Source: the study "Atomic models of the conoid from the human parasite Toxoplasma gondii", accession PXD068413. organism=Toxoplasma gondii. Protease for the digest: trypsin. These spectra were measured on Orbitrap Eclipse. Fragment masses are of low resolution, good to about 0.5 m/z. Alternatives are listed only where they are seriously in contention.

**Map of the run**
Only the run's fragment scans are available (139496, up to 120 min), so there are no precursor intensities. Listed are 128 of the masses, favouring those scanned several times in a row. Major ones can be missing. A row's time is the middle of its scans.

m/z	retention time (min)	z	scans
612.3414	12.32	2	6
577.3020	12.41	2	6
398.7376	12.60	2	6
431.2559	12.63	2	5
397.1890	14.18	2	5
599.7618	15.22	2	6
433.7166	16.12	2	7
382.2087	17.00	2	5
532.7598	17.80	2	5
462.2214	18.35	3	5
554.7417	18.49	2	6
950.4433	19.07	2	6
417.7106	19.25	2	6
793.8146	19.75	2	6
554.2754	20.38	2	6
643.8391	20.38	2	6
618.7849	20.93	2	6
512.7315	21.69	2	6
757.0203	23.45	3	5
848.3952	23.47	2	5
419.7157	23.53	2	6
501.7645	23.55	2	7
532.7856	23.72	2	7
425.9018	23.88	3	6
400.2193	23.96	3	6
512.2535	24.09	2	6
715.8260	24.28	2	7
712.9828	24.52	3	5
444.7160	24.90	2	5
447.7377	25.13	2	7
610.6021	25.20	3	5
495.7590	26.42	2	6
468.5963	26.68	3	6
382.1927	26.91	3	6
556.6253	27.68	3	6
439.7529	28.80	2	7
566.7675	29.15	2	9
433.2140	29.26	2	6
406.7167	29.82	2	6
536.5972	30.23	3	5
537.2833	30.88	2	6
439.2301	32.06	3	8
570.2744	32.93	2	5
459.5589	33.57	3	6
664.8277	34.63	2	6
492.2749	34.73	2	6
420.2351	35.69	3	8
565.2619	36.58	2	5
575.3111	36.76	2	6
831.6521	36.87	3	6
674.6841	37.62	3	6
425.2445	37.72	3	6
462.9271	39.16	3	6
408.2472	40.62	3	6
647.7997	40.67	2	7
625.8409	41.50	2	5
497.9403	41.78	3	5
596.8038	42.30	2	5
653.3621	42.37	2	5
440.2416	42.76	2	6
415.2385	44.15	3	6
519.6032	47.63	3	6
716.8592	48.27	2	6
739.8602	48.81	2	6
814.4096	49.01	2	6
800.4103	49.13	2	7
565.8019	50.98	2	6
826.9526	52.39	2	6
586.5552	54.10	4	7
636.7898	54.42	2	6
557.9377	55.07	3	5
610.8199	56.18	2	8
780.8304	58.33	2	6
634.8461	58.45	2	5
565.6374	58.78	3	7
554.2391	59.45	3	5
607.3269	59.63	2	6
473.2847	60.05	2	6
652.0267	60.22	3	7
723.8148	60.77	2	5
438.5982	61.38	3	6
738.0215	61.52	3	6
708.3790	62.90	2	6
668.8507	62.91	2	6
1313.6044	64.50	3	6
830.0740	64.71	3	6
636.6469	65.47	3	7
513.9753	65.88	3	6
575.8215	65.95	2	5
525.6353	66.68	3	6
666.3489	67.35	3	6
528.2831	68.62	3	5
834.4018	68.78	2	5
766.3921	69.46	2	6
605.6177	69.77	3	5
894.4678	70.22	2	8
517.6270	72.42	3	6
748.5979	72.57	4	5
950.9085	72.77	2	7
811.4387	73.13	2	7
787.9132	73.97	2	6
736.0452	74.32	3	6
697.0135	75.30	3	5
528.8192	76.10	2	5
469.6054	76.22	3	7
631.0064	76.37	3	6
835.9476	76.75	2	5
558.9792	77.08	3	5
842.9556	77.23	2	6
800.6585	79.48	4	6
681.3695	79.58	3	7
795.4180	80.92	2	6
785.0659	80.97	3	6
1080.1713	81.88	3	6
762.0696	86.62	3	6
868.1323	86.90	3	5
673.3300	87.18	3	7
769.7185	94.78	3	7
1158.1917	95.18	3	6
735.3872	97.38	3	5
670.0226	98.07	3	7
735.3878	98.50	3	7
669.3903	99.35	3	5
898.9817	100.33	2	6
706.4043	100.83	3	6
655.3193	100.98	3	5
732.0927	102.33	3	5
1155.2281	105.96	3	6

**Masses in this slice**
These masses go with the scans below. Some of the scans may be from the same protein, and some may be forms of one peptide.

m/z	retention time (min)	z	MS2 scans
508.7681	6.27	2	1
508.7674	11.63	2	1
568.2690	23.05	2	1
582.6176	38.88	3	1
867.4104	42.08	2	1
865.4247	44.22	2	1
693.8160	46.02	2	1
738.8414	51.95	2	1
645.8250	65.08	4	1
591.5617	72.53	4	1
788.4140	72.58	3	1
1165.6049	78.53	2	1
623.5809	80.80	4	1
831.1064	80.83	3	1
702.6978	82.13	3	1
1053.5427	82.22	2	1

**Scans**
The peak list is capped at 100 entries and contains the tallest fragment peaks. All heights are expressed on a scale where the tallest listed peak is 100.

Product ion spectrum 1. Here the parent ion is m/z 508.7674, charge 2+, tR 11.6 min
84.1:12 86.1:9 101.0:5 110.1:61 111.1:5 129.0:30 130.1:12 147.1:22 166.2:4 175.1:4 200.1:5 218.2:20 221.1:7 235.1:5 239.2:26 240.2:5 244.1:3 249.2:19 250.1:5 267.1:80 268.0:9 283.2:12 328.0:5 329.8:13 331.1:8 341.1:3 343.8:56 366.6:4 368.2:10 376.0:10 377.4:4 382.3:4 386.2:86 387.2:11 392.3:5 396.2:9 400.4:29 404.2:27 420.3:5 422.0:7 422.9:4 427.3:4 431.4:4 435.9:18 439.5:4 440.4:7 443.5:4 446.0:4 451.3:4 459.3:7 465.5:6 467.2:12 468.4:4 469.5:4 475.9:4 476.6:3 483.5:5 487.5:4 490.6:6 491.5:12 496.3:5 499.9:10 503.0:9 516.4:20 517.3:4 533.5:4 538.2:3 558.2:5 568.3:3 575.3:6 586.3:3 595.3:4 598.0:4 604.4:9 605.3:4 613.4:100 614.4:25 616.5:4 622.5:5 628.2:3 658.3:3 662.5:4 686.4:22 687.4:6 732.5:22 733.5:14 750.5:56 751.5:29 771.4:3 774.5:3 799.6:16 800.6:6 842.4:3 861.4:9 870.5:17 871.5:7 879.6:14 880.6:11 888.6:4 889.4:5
Interpreted peaks: {"y1": 147.1, "y2": 218.2, "y4": 459.3, "y5": 516.4, "y6": 613.4, "y7": 750.5, "y7(2+)": 376.0, "y8": 879.6, "b2": 267.1, "b3": 404.2, "b5": 558.2, "b6": 686.4, "b6(2+)": 343.8, "b7": 799.6, "b7(2+)": 400.4, "b8": 870.5, "b8(2+)": 435.9, "y1-H2O": 129.0, "y7-H2O": 732.5, "b2-H2O": 249.2, "b3-H2O": 386.2, "a2": 239.2, "a7": 771.4, "a8": 842.4, "precursor-H2O(2+)": 499.9, "immonium L/I": 86.1, "b3-H2O isotope": 387.2, "y5 isotope": 517.3, "y6 isotope": 614.4, "b6 isotope": 687.4, "y7 isotope": 751.5, "b7 isotope": 800.6, "b8 isotope": 871.5}
Shortlist:
  HEHPGQLAK: very high
Protein: p97 (TGRH88_005760, O15644)

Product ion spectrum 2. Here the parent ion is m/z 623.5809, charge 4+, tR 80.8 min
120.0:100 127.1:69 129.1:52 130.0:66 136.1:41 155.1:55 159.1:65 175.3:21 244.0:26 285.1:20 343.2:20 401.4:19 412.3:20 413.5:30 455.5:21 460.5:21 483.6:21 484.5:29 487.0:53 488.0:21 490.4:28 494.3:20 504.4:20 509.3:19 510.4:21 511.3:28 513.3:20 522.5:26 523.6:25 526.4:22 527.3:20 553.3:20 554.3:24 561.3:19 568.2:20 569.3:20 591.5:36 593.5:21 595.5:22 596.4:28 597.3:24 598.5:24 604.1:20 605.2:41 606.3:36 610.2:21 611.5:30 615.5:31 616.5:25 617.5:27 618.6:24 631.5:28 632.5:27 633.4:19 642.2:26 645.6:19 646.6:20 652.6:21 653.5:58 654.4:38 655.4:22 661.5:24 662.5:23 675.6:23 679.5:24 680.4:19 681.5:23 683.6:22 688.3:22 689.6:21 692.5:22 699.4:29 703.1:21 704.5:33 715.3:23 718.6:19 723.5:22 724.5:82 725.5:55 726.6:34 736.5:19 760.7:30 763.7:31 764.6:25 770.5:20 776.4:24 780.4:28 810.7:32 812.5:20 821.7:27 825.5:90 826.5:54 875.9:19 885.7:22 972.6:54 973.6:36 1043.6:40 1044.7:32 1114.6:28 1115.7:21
Interpreted peaks: {"y4": 490.4, "y5": 653.5, "y6": 724.5, "y7": 825.5, "y8": 972.6, "y8(2+)": 487.0, "y9": 1043.6, "y9(2+)": 522.5, "y10": 1114.6, "y12(2+)": 679.5, "y14(2+)": 763.7, "y19(3+)": 704.5, "b2": 155.1, "b5": 511.3, "b7": 723.5, "b12(2+)": 596.4, "b13(2+)": 689.6, "b15(2+)": 760.7, "y1-H2O": 129.1, "b5-NH3": 494.3, "a2": 127.1, "immonium F": 120.0, "immonium Y": 136.1, "immonium W": 159.1, "y7 isotope": 826.5, "y8 isotope": 973.6, "y9 isotope": 1044.7, "y10 isotope": 1115.7}
Shortlist:
  GPLNEVLKDPAGWAAFTAYNTKK: very high
Protein: p97 (TGRH88_005760, O15644)

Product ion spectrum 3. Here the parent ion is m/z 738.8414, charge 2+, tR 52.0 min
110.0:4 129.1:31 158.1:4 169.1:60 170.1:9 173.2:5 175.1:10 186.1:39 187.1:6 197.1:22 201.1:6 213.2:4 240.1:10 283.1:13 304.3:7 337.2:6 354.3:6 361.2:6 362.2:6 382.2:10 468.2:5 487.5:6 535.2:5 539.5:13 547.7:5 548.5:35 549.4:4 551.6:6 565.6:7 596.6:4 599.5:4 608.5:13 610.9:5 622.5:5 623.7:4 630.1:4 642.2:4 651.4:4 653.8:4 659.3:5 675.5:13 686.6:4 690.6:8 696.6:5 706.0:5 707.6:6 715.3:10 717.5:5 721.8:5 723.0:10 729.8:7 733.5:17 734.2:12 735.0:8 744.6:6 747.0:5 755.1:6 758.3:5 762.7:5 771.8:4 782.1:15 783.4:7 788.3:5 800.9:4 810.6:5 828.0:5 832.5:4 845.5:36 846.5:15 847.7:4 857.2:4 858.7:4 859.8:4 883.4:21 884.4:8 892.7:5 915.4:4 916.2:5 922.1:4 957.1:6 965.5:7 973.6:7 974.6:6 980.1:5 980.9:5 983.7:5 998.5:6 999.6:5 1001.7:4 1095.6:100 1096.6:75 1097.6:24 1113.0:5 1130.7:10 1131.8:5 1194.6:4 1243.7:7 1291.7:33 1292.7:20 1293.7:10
Interpreted peaks: {"y1": 175.1, "y2": 361.2, "y6": 883.4, "y7": 998.5, "y8": 1095.6, "y8(2+)": 548.5, "y9": 1194.6, "y10": 1291.7, "b2": 186.1, "b3": 283.1, "b4": 382.2, "y8-H2O(2+)": 539.5, "b2-NH3": 169.1, "a4": 354.3, "y6 isotope": 884.4, "y8 isotope": 1096.6, "y10 isotope": 1292.7}
Shortlist:
  GQPVPDTYEEWR: very high
Protein: p97 (TGRH88_005760, O15644)

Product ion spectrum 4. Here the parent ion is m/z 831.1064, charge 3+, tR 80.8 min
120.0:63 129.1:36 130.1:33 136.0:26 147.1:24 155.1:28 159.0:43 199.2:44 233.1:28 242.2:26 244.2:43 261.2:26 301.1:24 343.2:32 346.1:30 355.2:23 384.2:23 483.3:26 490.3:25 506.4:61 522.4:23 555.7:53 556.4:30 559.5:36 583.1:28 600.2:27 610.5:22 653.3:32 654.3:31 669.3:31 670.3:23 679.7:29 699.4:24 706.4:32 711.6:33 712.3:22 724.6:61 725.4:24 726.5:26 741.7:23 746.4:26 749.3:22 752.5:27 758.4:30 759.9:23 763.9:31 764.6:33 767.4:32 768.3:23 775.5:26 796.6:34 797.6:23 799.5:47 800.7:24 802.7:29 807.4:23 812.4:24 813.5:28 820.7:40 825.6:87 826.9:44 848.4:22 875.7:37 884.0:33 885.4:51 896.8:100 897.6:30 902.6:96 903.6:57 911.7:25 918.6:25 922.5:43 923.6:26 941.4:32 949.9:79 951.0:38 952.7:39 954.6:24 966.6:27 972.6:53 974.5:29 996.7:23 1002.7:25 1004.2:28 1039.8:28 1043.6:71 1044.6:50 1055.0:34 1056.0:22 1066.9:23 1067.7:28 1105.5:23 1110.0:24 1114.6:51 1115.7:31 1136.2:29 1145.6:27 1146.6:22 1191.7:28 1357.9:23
The same neutral mass as scan 2, in a different charge state and at about the same time. The peaks in common include scan 2's y6, y7, y8, y9, y9(2+), y10, y12(2+) and y14(2+).
Interpreted peaks: {"y1": 147.1, "y4": 490.3, "y5": 653.3, "y6": 724.6, "y7": 825.6, "y8": 972.6, "y9": 1043.6, "y9(2+)": 522.4, "y10": 1114.6, "y12(2+)": 679.7, "y14(2+)": 763.9, "y16(2+)": 885.4, "y17(2+)": 941.4, "b2": 155.1, "b6": 610.5, "b9": 966.6, "b12": 1191.7, "y8-H2O": 954.6, "a5": 483.3, "immonium F": 120.0, "immonium Y": 136.0, "immonium W": 159.0, "y6 isotope": 725.4, "y9 isotope": 1044.6, "y10 isotope": 1115.7}
Shortlist:
  GPLNEVLKDPAGWAAFTAYNTKK: very high
Protein: p97 (TGRH88_005760, O15644)

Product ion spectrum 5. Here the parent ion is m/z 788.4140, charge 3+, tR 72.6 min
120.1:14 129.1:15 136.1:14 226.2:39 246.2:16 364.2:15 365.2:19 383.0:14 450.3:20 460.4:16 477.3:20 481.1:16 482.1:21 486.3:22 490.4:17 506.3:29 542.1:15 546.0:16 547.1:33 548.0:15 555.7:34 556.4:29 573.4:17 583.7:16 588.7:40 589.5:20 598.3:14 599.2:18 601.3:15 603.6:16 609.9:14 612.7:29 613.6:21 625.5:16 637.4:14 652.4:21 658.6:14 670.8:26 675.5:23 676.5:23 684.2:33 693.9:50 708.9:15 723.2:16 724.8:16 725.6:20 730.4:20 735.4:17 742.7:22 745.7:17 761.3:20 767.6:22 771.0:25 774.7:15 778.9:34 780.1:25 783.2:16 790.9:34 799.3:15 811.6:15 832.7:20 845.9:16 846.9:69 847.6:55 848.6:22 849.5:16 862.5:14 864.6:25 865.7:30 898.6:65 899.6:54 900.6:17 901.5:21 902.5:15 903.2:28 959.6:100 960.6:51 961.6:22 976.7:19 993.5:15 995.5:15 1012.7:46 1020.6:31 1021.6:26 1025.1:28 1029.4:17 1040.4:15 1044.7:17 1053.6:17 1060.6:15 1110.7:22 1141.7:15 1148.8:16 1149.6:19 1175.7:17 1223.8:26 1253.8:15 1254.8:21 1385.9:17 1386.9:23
Interpreted peaks: {"y6": 730.4, "y8": 898.6, "y9": 1012.7, "y11": 1253.8, "y15(2+)": 862.5, "y19(2+)": 1060.6, "b4": 486.3, "b10": 1110.7, "b10(2+)": 555.7, "b11": 1223.8, "b12(2+)": 676.5, "b2-H2O": 226.2, "b8-H2O": 864.6, "b10-H2O(2+)": 547.1, "immonium Y": 136.1}
Shortlist:
  KDNKGPLEEVLQNPAGYSLYK: very high
Protein: p97 (TGRH88_005760, O15644)

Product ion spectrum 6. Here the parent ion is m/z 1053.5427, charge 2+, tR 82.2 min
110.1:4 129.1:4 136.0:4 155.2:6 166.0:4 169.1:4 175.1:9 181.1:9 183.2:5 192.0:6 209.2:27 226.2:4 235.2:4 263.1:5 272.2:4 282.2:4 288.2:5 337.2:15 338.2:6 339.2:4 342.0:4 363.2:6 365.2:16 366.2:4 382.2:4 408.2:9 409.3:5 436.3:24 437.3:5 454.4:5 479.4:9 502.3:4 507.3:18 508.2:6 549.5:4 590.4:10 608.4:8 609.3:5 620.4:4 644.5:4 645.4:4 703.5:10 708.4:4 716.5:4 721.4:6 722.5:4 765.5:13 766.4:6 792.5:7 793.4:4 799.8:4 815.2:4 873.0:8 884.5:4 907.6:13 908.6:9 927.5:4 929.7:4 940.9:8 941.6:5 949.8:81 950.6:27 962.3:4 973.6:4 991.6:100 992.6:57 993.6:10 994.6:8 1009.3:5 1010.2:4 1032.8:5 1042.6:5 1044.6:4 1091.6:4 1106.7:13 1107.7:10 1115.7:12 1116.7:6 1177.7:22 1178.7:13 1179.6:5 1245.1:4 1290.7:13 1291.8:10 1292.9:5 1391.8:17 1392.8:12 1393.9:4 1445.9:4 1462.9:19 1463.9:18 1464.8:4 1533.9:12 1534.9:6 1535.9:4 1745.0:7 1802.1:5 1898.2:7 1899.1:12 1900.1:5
Interpreted peaks: {"y1": 175.1, "y5": 708.4, "y6": 765.5, "y8": 991.6, "y9": 1106.7, "y10": 1177.7, "y11": 1290.7, "y12": 1391.8, "y13": 1462.9, "y14": 1533.9, "y18": 1898.2, "y18(2+)": 949.8, "b2": 209.2, "b4": 363.2, "b7": 644.5, "b10": 929.7, "b12": 1115.7, "y8-H2O": 973.6, "y13-NH3": 1445.9, "b3-H2O": 288.2, "a2": 181.1, "immonium H": 110.1, "y6 isotope": 766.4, "y8 isotope": 992.6, "y9 isotope": 1107.7, "b12 isotope": 1116.7, "y10 isotope": 1178.7, "y11 isotope": 1291.8, "y12 isotope": 1392.8, "y13 isotope": 1463.9, "y14 isotope": 1534.9}
Shortlist:
  AHPGPLAATLADPEGWALYR: very high
Protein: p97 (TGRH88_005760, O15644)

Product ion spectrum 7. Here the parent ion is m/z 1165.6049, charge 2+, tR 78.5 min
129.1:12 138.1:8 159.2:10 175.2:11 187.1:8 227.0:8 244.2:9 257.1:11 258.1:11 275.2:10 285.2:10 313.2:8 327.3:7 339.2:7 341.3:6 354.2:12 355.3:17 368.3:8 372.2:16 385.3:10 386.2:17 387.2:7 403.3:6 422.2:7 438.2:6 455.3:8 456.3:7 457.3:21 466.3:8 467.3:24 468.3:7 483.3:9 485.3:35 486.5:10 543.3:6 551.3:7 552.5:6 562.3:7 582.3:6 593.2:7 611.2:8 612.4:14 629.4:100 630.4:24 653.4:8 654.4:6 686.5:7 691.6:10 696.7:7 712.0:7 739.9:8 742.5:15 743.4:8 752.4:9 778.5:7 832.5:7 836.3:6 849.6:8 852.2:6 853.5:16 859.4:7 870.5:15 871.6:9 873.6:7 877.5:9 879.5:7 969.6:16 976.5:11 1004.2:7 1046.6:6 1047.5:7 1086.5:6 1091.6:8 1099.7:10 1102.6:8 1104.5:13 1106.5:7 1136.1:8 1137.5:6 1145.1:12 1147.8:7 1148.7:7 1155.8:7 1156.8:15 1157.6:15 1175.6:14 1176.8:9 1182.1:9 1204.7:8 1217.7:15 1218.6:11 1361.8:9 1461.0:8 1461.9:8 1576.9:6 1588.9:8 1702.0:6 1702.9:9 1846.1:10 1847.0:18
Interpreted peaks: {"y2": 275.2, "y3": 403.3, "y5": 629.4, "y6": 742.5, "y7": 870.5, "y8": 969.6, "y9": 1155.8, "y12": 1576.9, "y15": 1846.1, "b3": 285.2, "b4": 372.2, "b5": 485.3, "b6": 582.3, "b7": 653.4, "b10": 1046.6, "b11": 1175.6, "b12": 1361.8, "b14": 1588.9, "b15": 1702.0, "y1-H2O": 129.1, "y2-NH3": 258.1, "y3-H2O": 385.3, "y3-NH3": 386.2, "y5-NH3": 612.4, "y7-NH3": 853.5, "b4-H2O": 354.2, "b4-NH3": 355.3, "b5-H2O": 467.3, "a5": 457.3, "precursor-H2O(2+)": 1156.8, "immonium W": 159.2, "b5 isotope": 486.5, "y5 isotope": 630.4, "y6 isotope": 743.4, "y7 isotope": 871.6, "b11 isotope": 1176.8}
Shortlist:
  KGVSLPATYEEWVQLPEQQK: very high
Protein: p97 (TGRH88_005760, O15644)

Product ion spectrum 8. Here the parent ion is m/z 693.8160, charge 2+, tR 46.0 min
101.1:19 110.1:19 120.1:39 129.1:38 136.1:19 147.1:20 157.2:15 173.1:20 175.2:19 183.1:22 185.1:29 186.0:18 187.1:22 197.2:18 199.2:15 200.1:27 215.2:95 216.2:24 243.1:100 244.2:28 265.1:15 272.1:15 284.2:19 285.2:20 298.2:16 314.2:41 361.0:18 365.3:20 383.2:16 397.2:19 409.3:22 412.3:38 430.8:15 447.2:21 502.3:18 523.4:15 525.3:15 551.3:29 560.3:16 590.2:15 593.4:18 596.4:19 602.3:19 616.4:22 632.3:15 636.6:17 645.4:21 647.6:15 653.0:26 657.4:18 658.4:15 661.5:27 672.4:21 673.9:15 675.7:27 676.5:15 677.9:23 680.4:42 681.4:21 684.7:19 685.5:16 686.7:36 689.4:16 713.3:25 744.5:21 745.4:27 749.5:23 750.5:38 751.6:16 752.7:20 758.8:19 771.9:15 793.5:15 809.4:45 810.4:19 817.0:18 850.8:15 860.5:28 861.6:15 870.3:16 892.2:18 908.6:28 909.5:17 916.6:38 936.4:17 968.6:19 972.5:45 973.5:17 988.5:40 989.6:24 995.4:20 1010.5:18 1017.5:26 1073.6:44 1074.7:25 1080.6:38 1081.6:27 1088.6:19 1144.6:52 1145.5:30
Interpreted peaks: {"y1": 147.1, "y3": 365.3, "y4": 551.3, "y5": 680.4, "y6": 809.4, "y7": 972.5, "y8": 1073.6, "y9": 1144.6, "b2": 243.1, "b3": 314.2, "y1-H2O": 129.1, "b4-H2O": 397.2, "b5-H2O": 560.3, "b6-H2O": 689.4, "a2": 215.2, "immonium Y": 136.1, "y5 isotope": 681.4, "y6 isotope": 810.4, "y7 isotope": 973.5, "y8 isotope": 1074.7, "y9 isotope": 1145.5}
Shortlist:
  IEATYEEWM(ox)AK: very high
Protein: p97 (TGRH88_005760, O15644)

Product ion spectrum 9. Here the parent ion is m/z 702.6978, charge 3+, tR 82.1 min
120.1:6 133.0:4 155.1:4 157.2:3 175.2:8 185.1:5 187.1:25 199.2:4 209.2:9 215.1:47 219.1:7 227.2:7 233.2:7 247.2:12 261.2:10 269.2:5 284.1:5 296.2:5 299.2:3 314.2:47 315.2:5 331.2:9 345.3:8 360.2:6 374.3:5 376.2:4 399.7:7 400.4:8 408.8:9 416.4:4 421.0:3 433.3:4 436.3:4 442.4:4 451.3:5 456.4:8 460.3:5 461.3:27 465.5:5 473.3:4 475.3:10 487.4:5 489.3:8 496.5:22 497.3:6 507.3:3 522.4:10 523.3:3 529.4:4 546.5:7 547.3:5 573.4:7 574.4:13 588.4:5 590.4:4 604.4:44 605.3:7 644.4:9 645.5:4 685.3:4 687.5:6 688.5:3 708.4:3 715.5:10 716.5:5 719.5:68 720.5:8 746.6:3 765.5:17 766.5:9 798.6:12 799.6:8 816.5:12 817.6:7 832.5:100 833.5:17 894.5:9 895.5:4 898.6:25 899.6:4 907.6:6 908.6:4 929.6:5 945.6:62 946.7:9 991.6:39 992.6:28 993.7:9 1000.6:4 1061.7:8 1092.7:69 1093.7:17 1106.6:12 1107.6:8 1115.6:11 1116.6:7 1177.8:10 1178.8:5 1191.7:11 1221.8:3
The same neutral mass as scan 6, in a different charge state and at about the same time. Recurring here: that scan's b10, b12, y1, y5, y6, y8, y9 and y10.
Interpreted peaks: {"y1": 175.2, "y3": 451.3, "y4": 522.4, "y5": 708.4, "y6": 765.5, "y7": 894.5, "y8": 991.6, "y8(2+)": 496.5, "y9": 1106.6, "y10": 1177.8, "b2": 209.2, "b5": 460.3, "b6": 573.4, "b7": 644.4, "b8": 715.5, "b9": 816.5, "b9(2+)": 408.8, "b10": 929.6, "b10(2+)": 465.5, "b11": 1000.6, "b12": 1115.6, "y1-H2O": 157.2, "y3-H2O": 433.3, "b4-H2O": 345.3, "b9-H2O": 798.6, "b10-H2O(2+)": 456.4, "y4 isotope": 523.3, "b7 isotope": 645.5, "b8 isotope": 716.5, "y6 isotope": 766.5, "b9-H2O isotope": 799.6, "b9 isotope": 817.6, "y7 isotope": 895.5, "y8 isotope": 992.6, "y9 isotope": 1107.6, "b12 isotope": 1116.6, "y10 isotope": 1178.8}
Shortlist:
  AHPGPLAATLADPEGWALYR: very high
Protein: p97 (TGRH88_005760, O15644)

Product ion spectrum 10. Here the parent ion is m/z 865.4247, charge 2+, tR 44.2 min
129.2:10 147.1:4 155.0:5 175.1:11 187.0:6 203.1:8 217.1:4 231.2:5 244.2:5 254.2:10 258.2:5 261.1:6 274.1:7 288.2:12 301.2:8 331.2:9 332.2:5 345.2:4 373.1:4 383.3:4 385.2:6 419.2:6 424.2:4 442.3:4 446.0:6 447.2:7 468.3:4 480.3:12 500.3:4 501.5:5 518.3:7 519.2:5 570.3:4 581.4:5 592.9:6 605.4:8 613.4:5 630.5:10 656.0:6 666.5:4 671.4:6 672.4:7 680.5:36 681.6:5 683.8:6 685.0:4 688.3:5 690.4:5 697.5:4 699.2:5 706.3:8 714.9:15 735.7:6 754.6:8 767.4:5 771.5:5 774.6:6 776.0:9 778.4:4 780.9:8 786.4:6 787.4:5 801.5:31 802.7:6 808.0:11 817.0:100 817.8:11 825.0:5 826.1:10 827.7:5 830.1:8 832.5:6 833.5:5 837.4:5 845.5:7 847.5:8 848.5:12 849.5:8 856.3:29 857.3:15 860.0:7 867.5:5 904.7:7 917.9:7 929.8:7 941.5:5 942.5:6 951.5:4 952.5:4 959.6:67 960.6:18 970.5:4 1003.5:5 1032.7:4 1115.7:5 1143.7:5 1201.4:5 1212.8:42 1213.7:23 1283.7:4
Interpreted peaks: {"y1": 175.1, "y2": 274.1, "y6": 688.3, "y9": 959.6, "y9(2+)": 480.3, "y11": 1115.7, "y12": 1212.8, "y13": 1283.7, "b2": 231.2, "b4": 447.2, "b5": 518.3, "b7": 672.4, "b8": 771.5, "y6-NH3": 671.4, "y8-NH3": 845.5, "y9-H2O": 941.5, "y9-NH3": 942.5, "b3-NH3": 301.2, "b5-H2O": 500.3, "a2": 203.1, "a4": 419.2, "precursor-H2O(2+)": 856.3, "y9 isotope": 960.6, "y12 isotope": 1213.7}
Shortlist:
  MVSEAPGVPSSPSTEVR: very high
Protein: p97 (TGRH88_005760, O15644)

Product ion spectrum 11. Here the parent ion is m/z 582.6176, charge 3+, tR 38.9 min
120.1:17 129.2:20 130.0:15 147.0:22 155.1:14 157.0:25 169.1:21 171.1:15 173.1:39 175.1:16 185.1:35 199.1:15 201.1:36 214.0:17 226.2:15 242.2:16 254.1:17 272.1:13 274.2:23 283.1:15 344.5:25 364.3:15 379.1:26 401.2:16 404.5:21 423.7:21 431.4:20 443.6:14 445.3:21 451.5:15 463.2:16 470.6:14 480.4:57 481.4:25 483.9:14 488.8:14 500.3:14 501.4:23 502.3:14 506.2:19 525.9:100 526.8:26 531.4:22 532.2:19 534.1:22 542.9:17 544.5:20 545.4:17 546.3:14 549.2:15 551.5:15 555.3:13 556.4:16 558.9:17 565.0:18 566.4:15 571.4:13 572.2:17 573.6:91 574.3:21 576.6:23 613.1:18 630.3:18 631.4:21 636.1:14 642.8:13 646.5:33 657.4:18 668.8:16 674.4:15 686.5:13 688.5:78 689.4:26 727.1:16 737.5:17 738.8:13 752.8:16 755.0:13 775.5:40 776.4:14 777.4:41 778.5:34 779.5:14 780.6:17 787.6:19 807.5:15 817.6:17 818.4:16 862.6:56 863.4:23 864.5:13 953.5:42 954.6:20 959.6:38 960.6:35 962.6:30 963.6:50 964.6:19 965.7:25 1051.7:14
Against scan 10, the neutral mass is about 16.00 Da heavier. The peaks in common include scan 10's y1, y2, y6, y9 and y9(2+).
Interpreted peaks: {"y1": 175.1, "y2": 274.2, "y6": 688.5, "y7": 775.5, "y8": 862.6, "y9": 959.6, "y9(2+)": 480.4, "b6": 631.4, "b4-H2O": 445.3, "b10-H2O": 953.5, "b16-H2O(2+)": 777.4, "y6 isotope": 689.4, "y7 isotope": 776.4, "y8 isotope": 863.4, "b10-H2O isotope": 954.6}
Shortlist:
  M(ox)VSEAPGVPSSPSTEVR: very high
Protein: p97 (TGRH88_005760, O15644)

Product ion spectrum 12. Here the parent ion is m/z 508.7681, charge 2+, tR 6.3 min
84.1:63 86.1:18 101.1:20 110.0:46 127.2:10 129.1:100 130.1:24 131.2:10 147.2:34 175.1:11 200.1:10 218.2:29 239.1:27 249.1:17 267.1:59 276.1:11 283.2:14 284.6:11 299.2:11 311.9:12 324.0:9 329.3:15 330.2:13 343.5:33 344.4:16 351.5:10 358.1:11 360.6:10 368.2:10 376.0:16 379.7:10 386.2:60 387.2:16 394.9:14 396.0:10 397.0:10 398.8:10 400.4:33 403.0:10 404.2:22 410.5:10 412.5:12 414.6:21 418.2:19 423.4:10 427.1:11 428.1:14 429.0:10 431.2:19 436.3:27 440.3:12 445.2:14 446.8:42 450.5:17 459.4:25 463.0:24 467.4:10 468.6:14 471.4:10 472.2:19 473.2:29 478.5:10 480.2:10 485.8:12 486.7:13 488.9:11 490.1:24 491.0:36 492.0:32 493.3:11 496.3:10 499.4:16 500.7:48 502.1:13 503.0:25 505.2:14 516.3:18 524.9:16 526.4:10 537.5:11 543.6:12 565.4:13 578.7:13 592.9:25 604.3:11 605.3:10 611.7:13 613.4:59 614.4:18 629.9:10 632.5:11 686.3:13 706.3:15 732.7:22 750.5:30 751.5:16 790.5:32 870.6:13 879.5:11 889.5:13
Same precursor as scan 1, but 5 min earlier. The peaks in common include scan 1's b7(2+), y1, y2, y4, y5, y6, y7 and y8.
Interpreted peaks: {"y1": 147.2, "y2": 218.2, "y4": 459.4, "y5": 516.3, "y6": 613.4, "y7": 750.5, "y8": 879.5, "b2": 267.1, "b3": 404.2, "b6": 686.3, "b7(2+)": 400.4, "y1-H2O": 129.1, "b2-H2O": 249.1, "b3-H2O": 386.2, "a2": 239.1, "immonium L/I": 86.1, "b3-H2O isotope": 387.2, "y6 isotope": 614.4, "y7 isotope": 751.5}
Shortlist:
  HEHPGQLAK: very high
Protein: p97 (TGRH88_005760, O15644)

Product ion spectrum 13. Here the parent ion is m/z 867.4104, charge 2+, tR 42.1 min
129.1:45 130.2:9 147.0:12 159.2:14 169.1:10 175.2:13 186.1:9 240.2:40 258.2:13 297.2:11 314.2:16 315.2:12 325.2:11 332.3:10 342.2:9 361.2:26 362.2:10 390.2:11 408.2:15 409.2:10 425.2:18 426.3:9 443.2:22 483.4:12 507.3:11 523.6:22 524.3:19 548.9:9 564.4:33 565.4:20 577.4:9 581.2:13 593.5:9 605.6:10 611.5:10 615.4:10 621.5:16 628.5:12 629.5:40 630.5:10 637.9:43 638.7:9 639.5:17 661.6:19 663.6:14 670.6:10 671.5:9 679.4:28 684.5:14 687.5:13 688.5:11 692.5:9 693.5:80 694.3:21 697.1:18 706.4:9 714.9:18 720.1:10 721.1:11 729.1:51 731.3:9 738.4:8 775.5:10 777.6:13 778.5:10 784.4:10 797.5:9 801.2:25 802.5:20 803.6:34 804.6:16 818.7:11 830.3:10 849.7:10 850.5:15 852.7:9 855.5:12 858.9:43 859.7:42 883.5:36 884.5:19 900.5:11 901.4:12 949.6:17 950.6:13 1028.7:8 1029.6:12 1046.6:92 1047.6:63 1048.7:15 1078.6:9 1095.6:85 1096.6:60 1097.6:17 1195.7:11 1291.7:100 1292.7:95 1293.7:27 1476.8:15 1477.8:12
Compared with scan 3, the neutral mass is about 257.14 Da heavier. The peaks in common include that scan's y1, y2, y6, y8 and y10. Moved by the same mass: scan 3's b2 to 443.2 (b4 here), b4 to 639.5 (b6 here).
Interpreted peaks: {"y1": 175.2, "y2": 361.2, "y6": 883.5, "y8": 1095.6, "y10": 1291.7, "y12": 1476.8, "b2": 258.2, "b3": 315.2, "b4": 443.2, "b6": 639.5, "b2-H2O": 240.2, "b3-H2O": 297.2, "b4-H2O": 425.2, "b6-H2O": 621.5, "a6": 611.5, "precursor-H2O(2+)": 858.9, "immonium W": 159.2, "y6 isotope": 884.5, "y8 isotope": 1096.6, "y10 isotope": 1292.7, "y12 isotope": 1477.8}
Shortlist:
  EKGQPVPDTYEEWR: very high
Protein: p97 (TGRH88_005760, O15644)

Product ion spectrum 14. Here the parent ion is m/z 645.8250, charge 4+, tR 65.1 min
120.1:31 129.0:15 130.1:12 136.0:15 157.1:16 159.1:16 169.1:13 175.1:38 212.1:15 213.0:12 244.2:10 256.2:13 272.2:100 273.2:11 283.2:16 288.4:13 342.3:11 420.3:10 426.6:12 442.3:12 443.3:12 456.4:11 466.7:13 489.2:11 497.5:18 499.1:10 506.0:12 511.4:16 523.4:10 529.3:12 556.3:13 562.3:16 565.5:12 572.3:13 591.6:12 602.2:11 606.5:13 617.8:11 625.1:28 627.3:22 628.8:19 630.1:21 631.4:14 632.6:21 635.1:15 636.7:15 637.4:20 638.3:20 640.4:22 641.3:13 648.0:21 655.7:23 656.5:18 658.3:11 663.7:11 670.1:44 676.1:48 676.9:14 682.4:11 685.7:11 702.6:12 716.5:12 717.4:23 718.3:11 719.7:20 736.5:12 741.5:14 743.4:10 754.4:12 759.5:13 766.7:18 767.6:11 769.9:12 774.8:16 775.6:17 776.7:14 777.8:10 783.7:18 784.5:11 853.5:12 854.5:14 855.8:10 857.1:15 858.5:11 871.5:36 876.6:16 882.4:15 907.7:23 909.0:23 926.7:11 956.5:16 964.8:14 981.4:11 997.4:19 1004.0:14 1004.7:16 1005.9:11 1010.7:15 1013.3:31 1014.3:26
Interpreted peaks: {"y4": 511.4, "y5": 640.4, "y6": 754.4, "y7": 882.4, "y8": 1010.7, "y12(2+)": 783.7, "y13(2+)": 857.1, "y14(2+)": 907.7, "y15(2+)": 964.8, "y16(2+)": 1013.3, "y16(3+)": 676.1, "b7": 556.3, "b12(2+)": 572.3, "y1-H2O or b2-H2O": 157.1, "y1 or b2": 175.1, "immonium F": 120.1, "immonium W": 159.1}
Shortlist:
  SSAGGPVPNTFQQWLQQNEHAKR: very high
Protein: p97 (TGRH88_005760, O15644)

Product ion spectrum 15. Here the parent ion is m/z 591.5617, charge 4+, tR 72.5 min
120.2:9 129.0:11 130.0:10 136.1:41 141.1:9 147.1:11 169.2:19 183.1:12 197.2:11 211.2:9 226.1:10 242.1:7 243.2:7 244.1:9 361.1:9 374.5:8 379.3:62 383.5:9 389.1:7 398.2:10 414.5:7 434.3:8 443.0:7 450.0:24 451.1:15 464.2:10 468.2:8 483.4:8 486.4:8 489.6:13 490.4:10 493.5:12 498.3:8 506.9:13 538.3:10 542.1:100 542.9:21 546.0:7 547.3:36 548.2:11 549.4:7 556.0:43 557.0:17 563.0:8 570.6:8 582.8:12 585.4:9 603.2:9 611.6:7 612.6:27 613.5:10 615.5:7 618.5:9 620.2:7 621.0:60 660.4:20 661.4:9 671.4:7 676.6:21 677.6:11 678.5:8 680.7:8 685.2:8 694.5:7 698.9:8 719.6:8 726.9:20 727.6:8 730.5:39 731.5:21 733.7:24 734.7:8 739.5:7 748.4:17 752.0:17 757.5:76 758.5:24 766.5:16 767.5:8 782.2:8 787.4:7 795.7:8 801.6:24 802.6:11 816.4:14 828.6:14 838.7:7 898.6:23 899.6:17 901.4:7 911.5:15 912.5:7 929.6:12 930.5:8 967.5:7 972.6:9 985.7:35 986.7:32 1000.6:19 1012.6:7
Same neutral mass as scan 5, at another charge and at about the same time. Shared peaks include scan 5's b4, b10(2+), b12(2+), y6, y8 and y9.
Interpreted peaks: {"y1": 147.1, "y6": 730.5, "y7": 801.6, "y8": 898.6, "y8(2+)": 450.0, "y9": 1012.6, "b4": 486.4, "b10(2+)": 556.0, "b11(2+)": 612.6, "b12(2+)": 676.6, "b13(2+)": 733.7, "b14(2+)": 782.2, "b4-H2O": 468.2, "b2 or b4(2+)": 244.1, "immonium Y": 136.1, "y6 isotope": 731.5, "y7 isotope": 802.6, "y8 isotope": 899.6}
Shortlist:
  KDNKGPLEEVLQNPAGYSLYK: very high
Protein: p97 (TGRH88_005760, O15644)

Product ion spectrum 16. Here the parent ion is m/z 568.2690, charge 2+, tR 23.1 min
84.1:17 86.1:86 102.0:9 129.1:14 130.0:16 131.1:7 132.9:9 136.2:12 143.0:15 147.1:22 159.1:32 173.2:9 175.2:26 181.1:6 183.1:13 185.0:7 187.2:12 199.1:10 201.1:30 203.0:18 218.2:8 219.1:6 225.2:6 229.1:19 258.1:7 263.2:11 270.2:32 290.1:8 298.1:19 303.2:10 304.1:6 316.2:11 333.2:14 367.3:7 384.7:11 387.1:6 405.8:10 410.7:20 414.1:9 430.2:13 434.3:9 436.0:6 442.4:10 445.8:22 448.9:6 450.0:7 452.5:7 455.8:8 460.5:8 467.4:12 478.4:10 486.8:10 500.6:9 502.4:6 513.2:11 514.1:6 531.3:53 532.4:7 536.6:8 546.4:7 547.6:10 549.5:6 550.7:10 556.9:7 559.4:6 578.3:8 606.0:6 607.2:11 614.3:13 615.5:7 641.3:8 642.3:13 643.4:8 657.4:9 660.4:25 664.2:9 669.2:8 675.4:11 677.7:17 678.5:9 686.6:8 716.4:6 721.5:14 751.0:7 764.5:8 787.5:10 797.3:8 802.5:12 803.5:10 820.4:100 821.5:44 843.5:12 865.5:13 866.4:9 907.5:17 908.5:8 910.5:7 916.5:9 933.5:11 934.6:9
Interpreted peaks: {"y1": 147.1, "y3": 333.2, "y4": 434.3, "y5": 531.3, "y6": 660.4, "y7": 820.4, "y7(2+)": 410.7, "y8": 933.5, "y8(2+)": 467.4, "b2": 203.0, "b3": 316.2, "y1-H2O": 129.1, "y2-NH3": 229.1, "y6-H2O": 642.3, "b2-H2O": 185.0, "b3-H2O": 298.1, "a2": 175.2, "precursor-H2O(2+)": 559.4, "immonium L/I": 86.1, "y5 isotope": 532.4, "y7 isotope": 821.5}
Shortlist:
  DSIC(cam)EPTSVK: very high
Protein: p97 (TGRH88_005760, O15644)

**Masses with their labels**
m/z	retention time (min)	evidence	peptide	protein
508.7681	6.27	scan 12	HEHPGQLAK	p97 (O15644)
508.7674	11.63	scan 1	HEHPGQLAK	p97 (O15644)
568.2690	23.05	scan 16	DSIC(cam)EPTSVK	p97 (O15644)
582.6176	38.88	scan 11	M(ox)VSEAPGVPSSPSTEVR	p97 (O15644)
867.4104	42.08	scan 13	EKGQPVPDTYEEWR	p97 (O15644)
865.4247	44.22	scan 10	MVSEAPGVPSSPSTEVR	p97 (O15644)
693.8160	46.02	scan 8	IEATYEEWM(ox)AK	p97 (O15644)
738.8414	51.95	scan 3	GQPVPDTYEEWR	p97 (O15644)
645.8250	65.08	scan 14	SSAGGPVPNTFQQWLQQNEHAKR	p97 (O15644)
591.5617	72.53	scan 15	KDNKGPLEEVLQNPAGYSLYK	p97 (O15644)
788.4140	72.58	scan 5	KDNKGPLEEVLQNPAGYSLYK	p97 (O15644)
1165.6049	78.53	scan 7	KGVSLPATYEEWVQLPEQQK	p97 (O15644)
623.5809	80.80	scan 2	GPLNEVLKDPAGWAAFTAYNTKK	p97 (O15644)
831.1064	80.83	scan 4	GPLNEVLKDPAGWAAFTAYNTKK	p97 (O15644)
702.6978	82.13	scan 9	AHPGPLAATLADPEGWALYR	p97 (O15644)
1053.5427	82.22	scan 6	AHPGPLAATLADPEGWALYR	p97 (O15644)

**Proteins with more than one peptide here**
- Scans 1, 2, 3, 4, 5, 6, 7, 8, 9, 10, 11, 12, 13, 14, 15 and 16: 11 peptides of p97 (TGRH88_005760, O15644). These scans cover residues 6-32, 44-64, 68-90, 121-134, 154-173, 210-218, 240-250 and 267-308 of its 877 residues.